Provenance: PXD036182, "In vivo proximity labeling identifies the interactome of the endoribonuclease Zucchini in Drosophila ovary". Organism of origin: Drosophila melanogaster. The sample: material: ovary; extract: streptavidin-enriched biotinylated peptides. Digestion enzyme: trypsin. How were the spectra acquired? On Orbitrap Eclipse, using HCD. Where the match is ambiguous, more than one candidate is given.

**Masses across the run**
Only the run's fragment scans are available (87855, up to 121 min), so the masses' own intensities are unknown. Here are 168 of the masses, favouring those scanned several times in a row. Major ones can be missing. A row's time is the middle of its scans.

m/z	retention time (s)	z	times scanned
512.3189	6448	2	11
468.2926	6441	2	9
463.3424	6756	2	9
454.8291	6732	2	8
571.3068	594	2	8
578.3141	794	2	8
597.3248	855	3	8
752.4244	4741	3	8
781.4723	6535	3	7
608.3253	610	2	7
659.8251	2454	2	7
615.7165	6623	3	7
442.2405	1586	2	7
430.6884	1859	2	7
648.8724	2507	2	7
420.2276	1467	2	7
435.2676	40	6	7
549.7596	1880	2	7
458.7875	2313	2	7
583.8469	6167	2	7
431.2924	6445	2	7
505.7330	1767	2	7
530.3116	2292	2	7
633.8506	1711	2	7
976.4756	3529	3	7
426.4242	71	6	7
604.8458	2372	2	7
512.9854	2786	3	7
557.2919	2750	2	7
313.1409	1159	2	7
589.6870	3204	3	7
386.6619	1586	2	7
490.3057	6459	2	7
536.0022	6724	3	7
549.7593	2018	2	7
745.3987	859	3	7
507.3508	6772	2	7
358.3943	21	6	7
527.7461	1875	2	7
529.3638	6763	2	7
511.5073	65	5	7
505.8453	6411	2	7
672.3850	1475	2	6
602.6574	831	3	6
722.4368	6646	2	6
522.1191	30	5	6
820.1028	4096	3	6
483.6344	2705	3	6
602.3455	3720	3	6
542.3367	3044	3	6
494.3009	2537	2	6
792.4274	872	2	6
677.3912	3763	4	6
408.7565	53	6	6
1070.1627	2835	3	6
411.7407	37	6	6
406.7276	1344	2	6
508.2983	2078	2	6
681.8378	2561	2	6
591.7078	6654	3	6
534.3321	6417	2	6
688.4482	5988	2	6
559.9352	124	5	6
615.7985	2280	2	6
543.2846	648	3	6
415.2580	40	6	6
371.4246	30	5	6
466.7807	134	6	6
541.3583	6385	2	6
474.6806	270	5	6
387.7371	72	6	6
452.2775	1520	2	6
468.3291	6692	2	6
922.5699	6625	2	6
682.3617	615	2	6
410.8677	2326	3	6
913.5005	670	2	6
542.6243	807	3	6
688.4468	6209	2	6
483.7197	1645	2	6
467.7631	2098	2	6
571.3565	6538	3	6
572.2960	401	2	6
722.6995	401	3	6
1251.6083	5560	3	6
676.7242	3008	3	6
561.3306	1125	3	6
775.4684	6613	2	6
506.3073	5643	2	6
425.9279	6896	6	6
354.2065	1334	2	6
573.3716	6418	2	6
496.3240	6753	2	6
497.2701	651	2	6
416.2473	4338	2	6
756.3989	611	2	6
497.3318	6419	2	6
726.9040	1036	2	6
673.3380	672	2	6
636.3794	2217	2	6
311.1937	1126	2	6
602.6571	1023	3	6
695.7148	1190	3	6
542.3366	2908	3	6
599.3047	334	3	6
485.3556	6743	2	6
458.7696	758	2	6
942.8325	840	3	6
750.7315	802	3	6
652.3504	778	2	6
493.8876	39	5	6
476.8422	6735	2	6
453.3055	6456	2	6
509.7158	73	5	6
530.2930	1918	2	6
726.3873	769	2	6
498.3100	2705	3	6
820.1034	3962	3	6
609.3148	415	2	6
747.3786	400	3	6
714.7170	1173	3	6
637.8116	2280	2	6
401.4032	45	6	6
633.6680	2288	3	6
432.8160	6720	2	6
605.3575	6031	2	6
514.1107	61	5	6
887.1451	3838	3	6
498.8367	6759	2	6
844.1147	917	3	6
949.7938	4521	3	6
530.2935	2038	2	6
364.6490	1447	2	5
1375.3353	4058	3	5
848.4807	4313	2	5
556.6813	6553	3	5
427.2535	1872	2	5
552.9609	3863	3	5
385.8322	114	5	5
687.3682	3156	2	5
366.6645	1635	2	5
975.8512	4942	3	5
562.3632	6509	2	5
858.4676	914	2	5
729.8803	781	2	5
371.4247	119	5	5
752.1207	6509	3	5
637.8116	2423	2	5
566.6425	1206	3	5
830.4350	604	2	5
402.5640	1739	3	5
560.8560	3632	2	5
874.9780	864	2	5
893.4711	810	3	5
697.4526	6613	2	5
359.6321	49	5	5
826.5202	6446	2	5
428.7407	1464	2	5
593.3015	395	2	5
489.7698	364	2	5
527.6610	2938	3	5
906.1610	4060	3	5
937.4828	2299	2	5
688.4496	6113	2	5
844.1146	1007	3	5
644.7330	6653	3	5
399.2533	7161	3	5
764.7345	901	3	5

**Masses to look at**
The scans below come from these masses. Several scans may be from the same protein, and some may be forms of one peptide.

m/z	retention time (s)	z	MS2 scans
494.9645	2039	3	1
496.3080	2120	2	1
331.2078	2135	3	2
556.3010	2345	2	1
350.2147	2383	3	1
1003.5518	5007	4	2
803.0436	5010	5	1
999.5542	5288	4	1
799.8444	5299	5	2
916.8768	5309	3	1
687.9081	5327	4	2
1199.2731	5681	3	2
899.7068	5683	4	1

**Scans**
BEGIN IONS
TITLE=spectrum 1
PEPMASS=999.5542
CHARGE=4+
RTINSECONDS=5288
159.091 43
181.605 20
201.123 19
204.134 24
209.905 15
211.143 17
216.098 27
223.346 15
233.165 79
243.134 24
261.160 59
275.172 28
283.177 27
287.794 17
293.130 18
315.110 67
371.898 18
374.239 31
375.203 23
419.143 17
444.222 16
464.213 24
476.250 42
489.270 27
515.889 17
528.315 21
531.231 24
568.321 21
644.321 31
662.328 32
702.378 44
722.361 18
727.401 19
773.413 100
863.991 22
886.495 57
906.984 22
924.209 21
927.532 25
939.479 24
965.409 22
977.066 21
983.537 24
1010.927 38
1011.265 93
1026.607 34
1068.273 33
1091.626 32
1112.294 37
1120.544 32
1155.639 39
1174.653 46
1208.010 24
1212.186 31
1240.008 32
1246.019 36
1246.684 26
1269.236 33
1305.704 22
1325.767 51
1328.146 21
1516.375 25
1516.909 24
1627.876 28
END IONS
Proposed peptide: IFNTWMGDPGKVLLLEEVVKVIQEEKLLANVDVAGK
P(correct): 0.99
Could also be: -
From: (S)-3-amino-2-methylpropionate transaminase (Gabat, Q8MYV0)
Fragment ions: 159.091 = W immonium; 204.134 = y2; 216.098 = NT internal; 233.165 = a2; 243.134 = LE internal; 261.160 = b2; 275.172 = y3; 283.177 = PGK internal; 374.239 = y4; 375.203 = b3; 476.250 = b4; 489.270 = y5; 644.321 = b5-18; 662.328 = b5; 702.378 = y7; 773.413 = y8; 886.495 = y9; 927.532 = y17^2; 965.409 = b8; 977.066 = y18^2; 1010.927 = y28^3; 1011.265 = y28^3 iso1; 1026.607 = y19^2; 1068.273 = y30^3; 1155.639 = y21^2; 1208.010 = b32^3; 1212.186 = y22^2; 1305.704 = b23^2

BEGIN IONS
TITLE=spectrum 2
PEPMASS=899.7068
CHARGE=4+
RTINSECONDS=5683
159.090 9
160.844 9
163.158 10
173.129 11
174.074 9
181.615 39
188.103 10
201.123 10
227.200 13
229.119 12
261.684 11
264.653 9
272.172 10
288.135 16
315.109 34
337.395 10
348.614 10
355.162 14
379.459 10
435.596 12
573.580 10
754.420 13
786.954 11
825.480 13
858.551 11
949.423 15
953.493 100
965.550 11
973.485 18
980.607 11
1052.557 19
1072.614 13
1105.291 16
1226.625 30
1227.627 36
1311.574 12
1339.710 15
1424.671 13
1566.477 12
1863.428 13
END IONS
Proposed peptide: SIGNYIYDVDGNILLDVYTQISSVPLGYNHPR
P(correct): 0.90
Could also be: -
From: (S)-3-amino-2-methylpropionate transaminase (Gabat, Q8MYV0)
Fragment ions: 173.129 = a2; 201.123 = b2; 272.172 = y2; 355.162 = b4-17; 953.493 = y8; 973.485 = y17^2; 1052.557 = y9; 1226.625 = y11; 1227.627 = y11 iso1; 1311.574 = b12; 1339.710 = y12; 1424.671 = b13

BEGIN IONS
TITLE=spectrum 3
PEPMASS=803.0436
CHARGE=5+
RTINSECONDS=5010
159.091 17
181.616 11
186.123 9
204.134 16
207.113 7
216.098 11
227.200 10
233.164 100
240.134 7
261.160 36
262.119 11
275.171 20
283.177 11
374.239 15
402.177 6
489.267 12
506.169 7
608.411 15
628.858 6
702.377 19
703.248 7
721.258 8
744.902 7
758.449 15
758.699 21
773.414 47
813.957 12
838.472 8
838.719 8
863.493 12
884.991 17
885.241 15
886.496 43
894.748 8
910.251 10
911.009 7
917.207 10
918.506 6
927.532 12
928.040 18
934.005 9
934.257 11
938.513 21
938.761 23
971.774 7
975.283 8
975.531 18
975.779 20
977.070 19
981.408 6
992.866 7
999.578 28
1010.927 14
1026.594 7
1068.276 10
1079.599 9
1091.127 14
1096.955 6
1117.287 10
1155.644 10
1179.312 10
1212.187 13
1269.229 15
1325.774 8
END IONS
Compared with scan 1, this peptide measures about 15.99 Da heavier. Recurring here: that scan's y9, y17^2, y18^2, y19^2, y21^2, y22^2, y28^3 and y30^3. Moved by the same mass: that scan's b8 to 981.408.
Proposed peptide: IFNTWM(ox)GDPGKVLLLEEVVKVIQEEKLLANVDVAGK
P(correct): 0.98
Could also be: -
From: (S)-3-amino-2-methylpropionate transaminase (Gabat, Q8MYV0)
Fragment ions: 159.091 = W immonium; 186.123 = y2-18; 204.134 = y2; 216.098 = NT internal; 233.164 = a2; 261.160 = b2; 262.119 = FN internal; 275.171 = y3; 283.177 = PGK internal; 374.239 = y4; 402.177 = NTW internal; 489.267 = y5; 506.169 = WM(ox)GD internal; 608.411 = PGKVLL internal; 628.858 = y12^2; 702.377 = y7; 773.414 = y8; 813.957 = y15^2; 863.493 = y16^2; 886.496 = y9; 927.532 = y17^2; 928.040 = y17^2 iso1; 977.070 = y18^2; 981.408 = b8; 999.578 = y10; 1010.927 = y28^3; 1026.594 = y19^2; 1068.276 = y30^3; 1091.127 = y20^2; 1117.287 = y31^3; 1155.644 = y21^2; 1179.312 = y32^3; 1212.187 = y22^2

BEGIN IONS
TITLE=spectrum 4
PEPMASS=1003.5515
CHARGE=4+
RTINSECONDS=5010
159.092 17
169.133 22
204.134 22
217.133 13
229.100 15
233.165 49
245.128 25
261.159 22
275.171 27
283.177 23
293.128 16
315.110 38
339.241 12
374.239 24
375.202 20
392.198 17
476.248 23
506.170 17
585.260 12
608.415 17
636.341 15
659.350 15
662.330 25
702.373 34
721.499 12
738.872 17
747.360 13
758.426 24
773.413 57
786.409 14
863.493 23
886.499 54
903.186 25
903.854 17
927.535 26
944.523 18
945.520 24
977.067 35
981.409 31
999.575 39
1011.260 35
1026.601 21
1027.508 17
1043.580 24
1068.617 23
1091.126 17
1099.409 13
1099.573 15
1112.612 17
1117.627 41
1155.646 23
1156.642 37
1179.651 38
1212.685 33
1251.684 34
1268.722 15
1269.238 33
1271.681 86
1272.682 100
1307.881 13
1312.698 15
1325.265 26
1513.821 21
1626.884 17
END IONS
The same neutral mass as scan 3, at another charge and at about the same time. The peaks in common include that scan's y9, y10, y16^2, y17^2, y18^2, y19^2, y20^2 and y21^2.
Proposed peptide: IFNTWM(ox)GDPGKVLLLEEVVKVIQEEKLLANVDVAGK
P(correct): 0.99
Could also be: -
From: (S)-3-amino-2-methylpropionate transaminase (Gabat, Q8MYV0)
Fragment ions: 159.092 = W immonium; 204.134 = y2; 233.165 = a2; 261.159 = b2; 275.171 = y3; 283.177 = PGK internal; 374.239 = y4; 375.202 = b3; 476.248 = b4; 506.170 = WM(ox)GD internal; 608.415 = PGKVLL internal; 662.330 = b5; 702.373 = y7; 773.413 = y8; 786.409 = b14-17^2; 863.493 = y16^2; 886.499 = y9; 927.535 = y17^2; 977.067 = y18^2; 981.409 = b8; 999.575 = y10; 1026.601 = y19^2; 1091.126 = y20^2; 1155.646 = y21^2; 1268.722 = y23^2; 1325.265 = y24^2; 1513.821 = y14; 1626.884 = y15

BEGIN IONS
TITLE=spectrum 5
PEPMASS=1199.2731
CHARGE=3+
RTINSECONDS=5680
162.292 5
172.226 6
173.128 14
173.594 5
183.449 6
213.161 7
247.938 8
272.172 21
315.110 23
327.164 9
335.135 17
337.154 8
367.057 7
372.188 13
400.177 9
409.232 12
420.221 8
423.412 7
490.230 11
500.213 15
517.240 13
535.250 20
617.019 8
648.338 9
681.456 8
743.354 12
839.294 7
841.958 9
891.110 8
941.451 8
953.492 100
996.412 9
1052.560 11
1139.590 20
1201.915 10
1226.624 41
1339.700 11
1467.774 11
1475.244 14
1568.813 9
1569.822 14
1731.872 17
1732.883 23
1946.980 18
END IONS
Same neutral mass as scan 2, at another charge and at about the same time. The peaks in common include that scan's y2, y8, y9, y11 and y12.
Proposed peptide: SIGNYIYDVDGNILLDVYTQISSVPLGYNHPR
P(correct): 0.90
Could also be: -
From: (S)-3-amino-2-methylpropionate transaminase (Gabat, Q8MYV0)
Fragment ions: 173.128 = a2; 272.172 = y2; 335.135 = GNY internal; 372.188 = b4; 409.232 = y3; 517.240 = b5-18; 535.250 = b5; 648.338 = b6; 743.354 = y6; 953.492 = y8; 1052.560 = y9; 1139.590 = y10; 1226.624 = y11; 1339.700 = y12; 1467.774 = y13; 1568.813 = y14; 1569.822 = y14 iso1; 1731.872 = y15; 1732.883 = y15 iso1

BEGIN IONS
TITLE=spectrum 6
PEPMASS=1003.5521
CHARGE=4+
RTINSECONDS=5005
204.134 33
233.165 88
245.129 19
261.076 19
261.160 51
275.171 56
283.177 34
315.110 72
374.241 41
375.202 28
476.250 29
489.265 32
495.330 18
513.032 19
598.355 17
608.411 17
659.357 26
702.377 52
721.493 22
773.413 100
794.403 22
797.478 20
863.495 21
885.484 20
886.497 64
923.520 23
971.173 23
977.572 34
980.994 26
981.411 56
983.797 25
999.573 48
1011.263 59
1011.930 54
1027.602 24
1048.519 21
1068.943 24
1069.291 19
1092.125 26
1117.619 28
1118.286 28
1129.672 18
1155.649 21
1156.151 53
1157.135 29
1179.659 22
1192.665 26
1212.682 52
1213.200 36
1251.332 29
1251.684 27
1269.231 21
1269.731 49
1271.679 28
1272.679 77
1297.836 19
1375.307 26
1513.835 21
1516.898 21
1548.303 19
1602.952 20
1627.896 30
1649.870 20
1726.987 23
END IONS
Same neutral mass as scan 3, at another charge and at about the same time. Shared peaks include scan 3's y4, y5, y7, y8, y9, y10, y16^2 and y21^2.
Proposed peptide: IFNTWM(ox)GDPGKVLLLEEVVKVIQEEKLLANVDVAGK
P(correct): 0.90
Could also be: -
From: (S)-3-amino-2-methylpropionate transaminase (Gabat, Q8MYV0)
Fragment ions: 204.134 = y2; 233.165 = a2; 261.160 = b2; 275.171 = y3; 283.177 = PGK internal; 374.241 = y4; 375.202 = b3; 476.250 = b4; 489.265 = y5; 495.330 = PGKVL internal; 608.411 = PGKVLL internal; 702.377 = y7; 773.413 = y8; 863.495 = y16^2; 886.497 = y9; 981.411 = b8; 999.573 = y10; 1155.649 = y21^2; 1156.151 = y21^2 iso1

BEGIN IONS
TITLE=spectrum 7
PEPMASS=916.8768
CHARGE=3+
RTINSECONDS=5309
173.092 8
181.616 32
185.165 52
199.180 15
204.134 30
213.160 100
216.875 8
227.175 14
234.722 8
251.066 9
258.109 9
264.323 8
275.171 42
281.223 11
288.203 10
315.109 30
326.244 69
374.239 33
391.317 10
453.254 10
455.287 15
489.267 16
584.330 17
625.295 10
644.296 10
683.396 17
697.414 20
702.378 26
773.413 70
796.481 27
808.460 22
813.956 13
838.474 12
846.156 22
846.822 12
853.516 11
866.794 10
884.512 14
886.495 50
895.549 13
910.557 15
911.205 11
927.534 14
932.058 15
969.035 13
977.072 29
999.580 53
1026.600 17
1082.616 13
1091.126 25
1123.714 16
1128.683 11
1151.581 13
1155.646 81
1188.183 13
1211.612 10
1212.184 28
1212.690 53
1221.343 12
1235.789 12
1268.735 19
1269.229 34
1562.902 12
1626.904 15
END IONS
Compared with scan 1, this peptide measures about 1246.58 Da lighter. Shared peaks include scan 1's y7, y8, y9, y17^2, y18^2, y19^2, y21^2 and y22^2.
Proposed peptide: VLLLEEVVKVIQEEKLLANVDVAGK
P(correct): 0.99
Could also be: -
From: (S)-3-amino-2-methylpropionate transaminase (Gabat, Q8MYV0)
Fragment ions: 185.165 = a2; 199.180 = LL-28 internal; 204.134 = y2; 213.160 = b2; 227.175 = LL internal; 258.109 = QE internal; 275.171 = y3; 326.244 = b3; 374.239 = y4; 489.267 = y5; 697.414 = b6; 702.378 = y7; 773.413 = y8; 796.481 = b7; 808.460 = y22^3; 813.956 = y15^2; 846.156 = y23^3; 886.495 = y9; 895.549 = b8; 911.205 = parent-17^3; 927.534 = y17^2; 932.058 = b16^2; 977.072 = y18^2; 999.580 = y10; 1026.600 = y19^2; 1082.616 = y20-17^2; 1091.126 = y20^2; 1155.646 = y21^2; 1188.183 = b21^2; 1212.184 = y22^2; 1212.690 = y22^2 iso1; 1235.789 = b11; 1268.735 = y23^2; 1269.229 = y23^2 iso1; 1626.904 = y15

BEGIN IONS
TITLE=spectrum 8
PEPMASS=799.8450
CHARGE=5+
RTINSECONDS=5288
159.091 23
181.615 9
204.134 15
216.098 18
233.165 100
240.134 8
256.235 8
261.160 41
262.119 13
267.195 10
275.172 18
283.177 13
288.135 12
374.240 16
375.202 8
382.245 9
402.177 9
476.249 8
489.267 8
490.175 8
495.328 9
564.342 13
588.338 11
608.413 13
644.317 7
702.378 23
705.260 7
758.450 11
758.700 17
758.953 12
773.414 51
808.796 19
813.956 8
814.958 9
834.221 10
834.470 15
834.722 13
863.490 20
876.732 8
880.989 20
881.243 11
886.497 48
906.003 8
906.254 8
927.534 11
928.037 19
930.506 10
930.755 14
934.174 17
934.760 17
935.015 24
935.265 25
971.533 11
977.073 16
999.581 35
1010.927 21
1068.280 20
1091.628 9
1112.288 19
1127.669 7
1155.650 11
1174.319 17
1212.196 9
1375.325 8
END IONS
The same neutral mass as scan 1, at another charge and at about the same time. Shared peaks include scan 1's y8, y9, y17^2, y18^2, y21^2, y22^2, y28^3 and y30^3.
Proposed peptide: IFNTWMGDPGKVLLLEEVVKVIQEEKLLANVDVAGK
P(correct): 0.99
Could also be: -
From: (S)-3-amino-2-methylpropionate transaminase (Gabat, Q8MYV0)
Fragment ions: 159.091 = W immonium; 204.134 = y2; 216.098 = NT internal; 233.165 = a2; 261.160 = b2; 262.119 = FN internal; 275.172 = y3; 283.177 = PGK internal; 288.135 = TW internal; 374.240 = y4; 375.202 = b3; 382.245 = PGKV internal; 402.177 = NTW internal; 476.249 = b4; 489.267 = y5; 490.175 = WMGD internal; 495.328 = PGKVL internal; 564.342 = y11^2; 588.338 = y6; 608.413 = PGKVLL internal; 644.317 = b5-18; 702.378 = y7; 773.414 = y8; 813.956 = y15^2; 863.490 = y16^2; 886.497 = y9; 927.534 = y17^2; 928.037 = y17^2 iso1; 977.073 = y18^2; 999.581 = y10; 1010.927 = y28^3; 1068.280 = y30^3; 1127.669 = y11; 1155.650 = y21^2; 1212.196 = y22^2

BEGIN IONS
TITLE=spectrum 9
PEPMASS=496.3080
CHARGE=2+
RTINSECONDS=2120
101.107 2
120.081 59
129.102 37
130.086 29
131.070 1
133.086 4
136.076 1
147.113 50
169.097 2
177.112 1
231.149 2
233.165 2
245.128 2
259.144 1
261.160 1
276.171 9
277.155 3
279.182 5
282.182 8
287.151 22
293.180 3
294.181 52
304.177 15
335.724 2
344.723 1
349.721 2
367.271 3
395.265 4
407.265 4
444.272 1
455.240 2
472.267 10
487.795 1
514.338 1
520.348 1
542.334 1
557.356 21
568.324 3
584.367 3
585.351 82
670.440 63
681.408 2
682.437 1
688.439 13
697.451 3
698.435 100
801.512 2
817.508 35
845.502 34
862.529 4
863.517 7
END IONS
Proposed peptide: FRPALIFK
P(correct): 0.99
Could also be: -
From: (S)-3-amino-2-methylpropionate transaminase (Gabat, Q8MYV0)
Fragment ions: 101.107 = K immonium; 120.081 = F immonium; 129.102 = y1-18; 130.086 = y1-17; 147.113 = y1; 169.097 = PA internal; 233.165 = IF-28 internal; 261.160 = IF internal; 276.171 = y2-18; 277.155 = y2-17; 282.182 = PAL internal; 287.151 = b2-17; 293.180 = b5^2; 294.181 = y2; 304.177 = b2; 344.723 = y6^2; 349.721 = b6^2; 395.265 = PALI internal; 407.265 = y3; 444.272 = a4; 455.240 = b4-17; 472.267 = b4; 487.795 = parent-17^2; 520.348 = y4; 542.334 = PALIF internal; 557.356 = a5; 568.324 = b5-17; 585.351 = b5; 670.440 = a6; 681.408 = b6-17; 688.439 = y6; 698.435 = b6; 817.508 = a7; 845.502 = b7

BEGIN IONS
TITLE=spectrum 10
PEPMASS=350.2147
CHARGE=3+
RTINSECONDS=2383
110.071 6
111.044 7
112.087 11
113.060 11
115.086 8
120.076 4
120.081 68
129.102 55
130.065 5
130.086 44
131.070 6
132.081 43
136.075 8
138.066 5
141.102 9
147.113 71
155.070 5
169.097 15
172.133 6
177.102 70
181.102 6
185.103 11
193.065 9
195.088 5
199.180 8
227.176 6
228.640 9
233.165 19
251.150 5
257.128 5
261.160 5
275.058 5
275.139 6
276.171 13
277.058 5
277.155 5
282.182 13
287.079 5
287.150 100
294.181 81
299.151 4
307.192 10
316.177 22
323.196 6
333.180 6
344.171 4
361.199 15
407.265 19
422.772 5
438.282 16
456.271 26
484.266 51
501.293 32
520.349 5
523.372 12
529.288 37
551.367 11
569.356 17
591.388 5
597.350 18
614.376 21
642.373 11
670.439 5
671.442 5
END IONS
Against scan 9, the neutral mass is about 57.02 Da heavier. The peaks in common include scan 9's y1, y2, y3 and y4. Moved by the same mass: scan 9's b2 to 361.199, b4 to 529.288, b5 to 642.373.
Proposed peptide: (cam)-FRPALIFK
P(correct): 0.85
Could also be: -
From: (S)-3-amino-2-methylpropionate transaminase (Gabat, Q8MYV0)
Fragment ions: 112.087 = R-17 immonium; 120.081 = F immonium; 129.102 = y1-18; 130.086 = y1-17; 147.113 = y1; 177.102 = a1; 181.102 = b2^2; 276.171 = y2-18; 277.155 = y2-17; 282.182 = PAL internal; 294.181 = y2; 344.171 = b2-17; 361.199 = b2; 407.265 = y3; 422.772 = y7^2; 438.282 = RPAL internal; 501.293 = a4; 520.349 = y4; 529.288 = b4; 591.388 = y5; 614.376 = a5; 642.373 = b5

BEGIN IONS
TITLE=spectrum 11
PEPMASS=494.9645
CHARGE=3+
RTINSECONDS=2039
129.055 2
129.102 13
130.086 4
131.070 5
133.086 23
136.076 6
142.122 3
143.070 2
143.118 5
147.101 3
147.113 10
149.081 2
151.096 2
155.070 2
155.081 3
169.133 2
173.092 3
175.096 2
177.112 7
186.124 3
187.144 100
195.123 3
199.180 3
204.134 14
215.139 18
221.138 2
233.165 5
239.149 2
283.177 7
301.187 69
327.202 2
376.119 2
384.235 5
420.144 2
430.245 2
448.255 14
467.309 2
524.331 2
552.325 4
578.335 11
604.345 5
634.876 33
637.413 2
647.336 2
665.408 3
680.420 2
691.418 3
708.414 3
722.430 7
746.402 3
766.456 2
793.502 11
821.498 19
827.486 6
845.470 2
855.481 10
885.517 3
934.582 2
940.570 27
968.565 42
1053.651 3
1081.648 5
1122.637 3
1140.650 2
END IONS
Proposed peptide: TLINRPALGVFPGK
P(correct): 0.99
Could also be: -
From: (S)-3-amino-2-methylpropionate transaminase (Gabat, Q8MYV0)
Fragment ions: 129.102 = y1-18; 130.086 = y1-17; 147.113 = y1; 151.096 = y3^2; 155.081 = PG internal; 186.124 = y2-18; 187.144 = a2; 204.134 = y2; 215.139 = b2; 283.177 = y3-18; 301.187 = y3; 384.235 = INR internal; 430.245 = y4-18; 448.255 = y4; 578.335 = y11^2; 604.345 = y6; 634.876 = y12^2; 691.418 = y13^2; 766.456 = b7; 885.517 = y9

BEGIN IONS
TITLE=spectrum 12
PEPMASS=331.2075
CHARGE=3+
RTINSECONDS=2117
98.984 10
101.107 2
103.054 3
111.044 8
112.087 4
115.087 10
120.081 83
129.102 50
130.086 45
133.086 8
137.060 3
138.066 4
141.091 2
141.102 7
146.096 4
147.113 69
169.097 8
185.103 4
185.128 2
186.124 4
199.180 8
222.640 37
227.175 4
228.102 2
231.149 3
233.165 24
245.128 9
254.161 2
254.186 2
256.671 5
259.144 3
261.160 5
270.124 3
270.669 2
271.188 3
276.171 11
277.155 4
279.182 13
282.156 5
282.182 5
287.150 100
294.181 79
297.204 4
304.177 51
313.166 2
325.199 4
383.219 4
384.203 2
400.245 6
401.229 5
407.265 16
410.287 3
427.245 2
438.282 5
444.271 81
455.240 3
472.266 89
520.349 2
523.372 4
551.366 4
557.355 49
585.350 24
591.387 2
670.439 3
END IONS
Same neutral mass as scan 9, at another charge and at about the same time. The peaks in common include that scan's b2, b4, b5, y1, y2, y3 and y4.
Proposed peptide: FRPALIFK
P(correct): 0.99
Could also be: -
From: (S)-3-amino-2-methylpropionate transaminase (Gabat, Q8MYV0)
Fragment ions: 101.107 = K immonium; 112.087 = R-17 immonium; 120.081 = F immonium; 129.102 = y1-18; 130.086 = y1-17; 141.102 = PA-28 internal; 147.113 = y1; 169.097 = PA internal; 185.128 = AL internal; 199.180 = LI-28 internal; 227.175 = LI internal; 233.165 = IF-28 internal; 254.161 = RP internal; 261.160 = IF internal; 276.171 = y2-18; 277.155 = y2-17; 282.182 = PAL internal; 287.150 = b2-17; 294.181 = y2; 304.177 = b2; 325.199 = RPA internal; 383.219 = b3-18; 384.203 = b3-17; 401.229 = b3; 407.265 = y3; 438.282 = RPAL internal; 444.271 = a4; 455.240 = b4-17; 472.266 = b4; 520.349 = y4; 557.355 = a5; 585.350 = b5; 591.387 = y5

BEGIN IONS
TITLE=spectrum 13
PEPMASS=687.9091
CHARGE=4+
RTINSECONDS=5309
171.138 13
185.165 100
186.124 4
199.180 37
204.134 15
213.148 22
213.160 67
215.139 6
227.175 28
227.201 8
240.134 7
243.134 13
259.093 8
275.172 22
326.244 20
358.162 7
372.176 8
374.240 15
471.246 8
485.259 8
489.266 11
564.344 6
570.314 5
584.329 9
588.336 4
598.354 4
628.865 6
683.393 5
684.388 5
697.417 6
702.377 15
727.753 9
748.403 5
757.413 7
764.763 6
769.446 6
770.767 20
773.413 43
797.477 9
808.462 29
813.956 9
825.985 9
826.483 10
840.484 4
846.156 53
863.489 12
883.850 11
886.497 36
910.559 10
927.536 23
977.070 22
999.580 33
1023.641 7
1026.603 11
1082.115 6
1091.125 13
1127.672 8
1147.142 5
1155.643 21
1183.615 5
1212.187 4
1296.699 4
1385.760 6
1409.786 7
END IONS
Same neutral mass as scan 7, at another charge and at about the same time. Shared peaks include that scan's y17^2, y18^2, y19^2, y20^2, y21^2, y22^2, y22^3 and y23^3.
Proposed peptide: VLLLEEVVKVIQEEKLLANVDVAGK
P(correct): 0.99
Could also be: -
From: (S)-3-amino-2-methylpropionate transaminase (Gabat, Q8MYV0)
Fragment ions: 185.165 = a2; 186.124 = y2-18; 199.180 = LL-28 internal; 204.134 = y2; 213.160 = b2; 215.139 = LE-28 internal; 227.175 = LL internal; 243.134 = LE internal; 259.093 = EE internal; 275.172 = y3; 326.244 = b3; 358.162 = EEV internal; 372.176 = LEE internal; 374.240 = y4; 471.246 = LEEV internal; 485.259 = LLEE internal; 489.266 = y5; 564.344 = y11^2; 588.336 = y6; 628.865 = y12^2; 697.417 = b6; 702.377 = y7; 727.753 = y20^3; 748.403 = y14-18^2; 757.413 = y14^2; 770.767 = y21^3; 773.413 = y8; 808.462 = y22^3; 813.956 = y15^2; 846.156 = y23^3; 863.489 = y16^2; 883.850 = y24^3; 886.497 = y9; 927.536 = y17^2; 977.070 = y18^2; 999.580 = y10; 1023.641 = b9; 1026.603 = y19^2; 1082.115 = y20-18^2; 1091.125 = y20^2; 1127.672 = y11; 1147.142 = y21-17^2; 1155.643 = y21^2; 1212.187 = y22^2; 1385.760 = y13

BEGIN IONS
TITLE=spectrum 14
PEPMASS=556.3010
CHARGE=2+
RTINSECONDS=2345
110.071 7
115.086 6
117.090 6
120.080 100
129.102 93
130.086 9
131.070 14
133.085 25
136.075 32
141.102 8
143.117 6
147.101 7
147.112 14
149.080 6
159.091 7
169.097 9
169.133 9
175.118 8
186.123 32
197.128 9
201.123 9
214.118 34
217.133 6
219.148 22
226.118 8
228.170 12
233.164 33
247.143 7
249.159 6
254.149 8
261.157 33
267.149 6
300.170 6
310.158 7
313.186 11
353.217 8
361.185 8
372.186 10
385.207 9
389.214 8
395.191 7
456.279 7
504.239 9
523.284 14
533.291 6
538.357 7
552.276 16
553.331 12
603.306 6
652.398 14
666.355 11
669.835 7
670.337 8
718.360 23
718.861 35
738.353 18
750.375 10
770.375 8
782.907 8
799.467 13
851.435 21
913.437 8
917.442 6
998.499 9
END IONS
Proposed peptide: IFIWYQNK
P(correct): 0.99
Could also be: -
From: (S)-3-amino-2-methylpropionate transaminase (Gabat, Q8MYV0)
Fragment ions: 120.080 = F immonium; 129.102 = y1-18; 130.086 = y1-17; 136.075 = Y immonium; 147.112 = y1; 159.091 = W immonium; 233.164 = a2; 261.157 = b2; 372.186 = y3-17; 389.214 = y3; 552.276 = y4; 738.353 = y5; 851.435 = b6; 998.499 = y7

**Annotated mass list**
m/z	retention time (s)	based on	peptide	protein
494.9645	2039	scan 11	TLINRPALGVFPGK	Gabat
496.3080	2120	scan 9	FRPALIFK	Gabat
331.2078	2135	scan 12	FRPALIFK	Gabat
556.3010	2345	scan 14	IFIWYQNK	Gabat
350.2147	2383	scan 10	(cam)-FRPALIFK	Gabat
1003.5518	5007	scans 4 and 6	IFNTWM(ox)GDPGKVLLLEEVVKVIQEEKLLANVDVAGK	Gabat
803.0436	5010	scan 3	IFNTWM(ox)GDPGKVLLLEEVVKVIQEEKLLANVDVAGK	Gabat
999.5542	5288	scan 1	IFNTWMGDPGKVLLLEEVVKVIQEEKLLANVDVAGK	Gabat
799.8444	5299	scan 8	IFNTWMGDPGKVLLLEEVVKVIQEEKLLANVDVAGK	Gabat
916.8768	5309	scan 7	VLLLEEVVKVIQEEKLLANVDVAGK	Gabat
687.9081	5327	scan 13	VLLLEEVVKVIQEEKLLANVDVAGK	Gabat
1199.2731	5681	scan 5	SIGNYIYDVDGNILLDVYTQISSVPLGYNHPR	Gabat
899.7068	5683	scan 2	SIGNYIYDVDGNILLDVYTQISSVPLGYNHPR	Gabat

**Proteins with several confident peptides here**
- Scans 1, 2, 3, 4, 5, 6, 7, 8, 9, 10, 11, 12, 13 and 14: 6 peptides of (S)-3-amino-2-methylpropionate transaminase (Gabat, Q8MYV0). These scans cover residues 68-99, 112-125, 163-170, 365-400 and 461-468 of its 486 residues.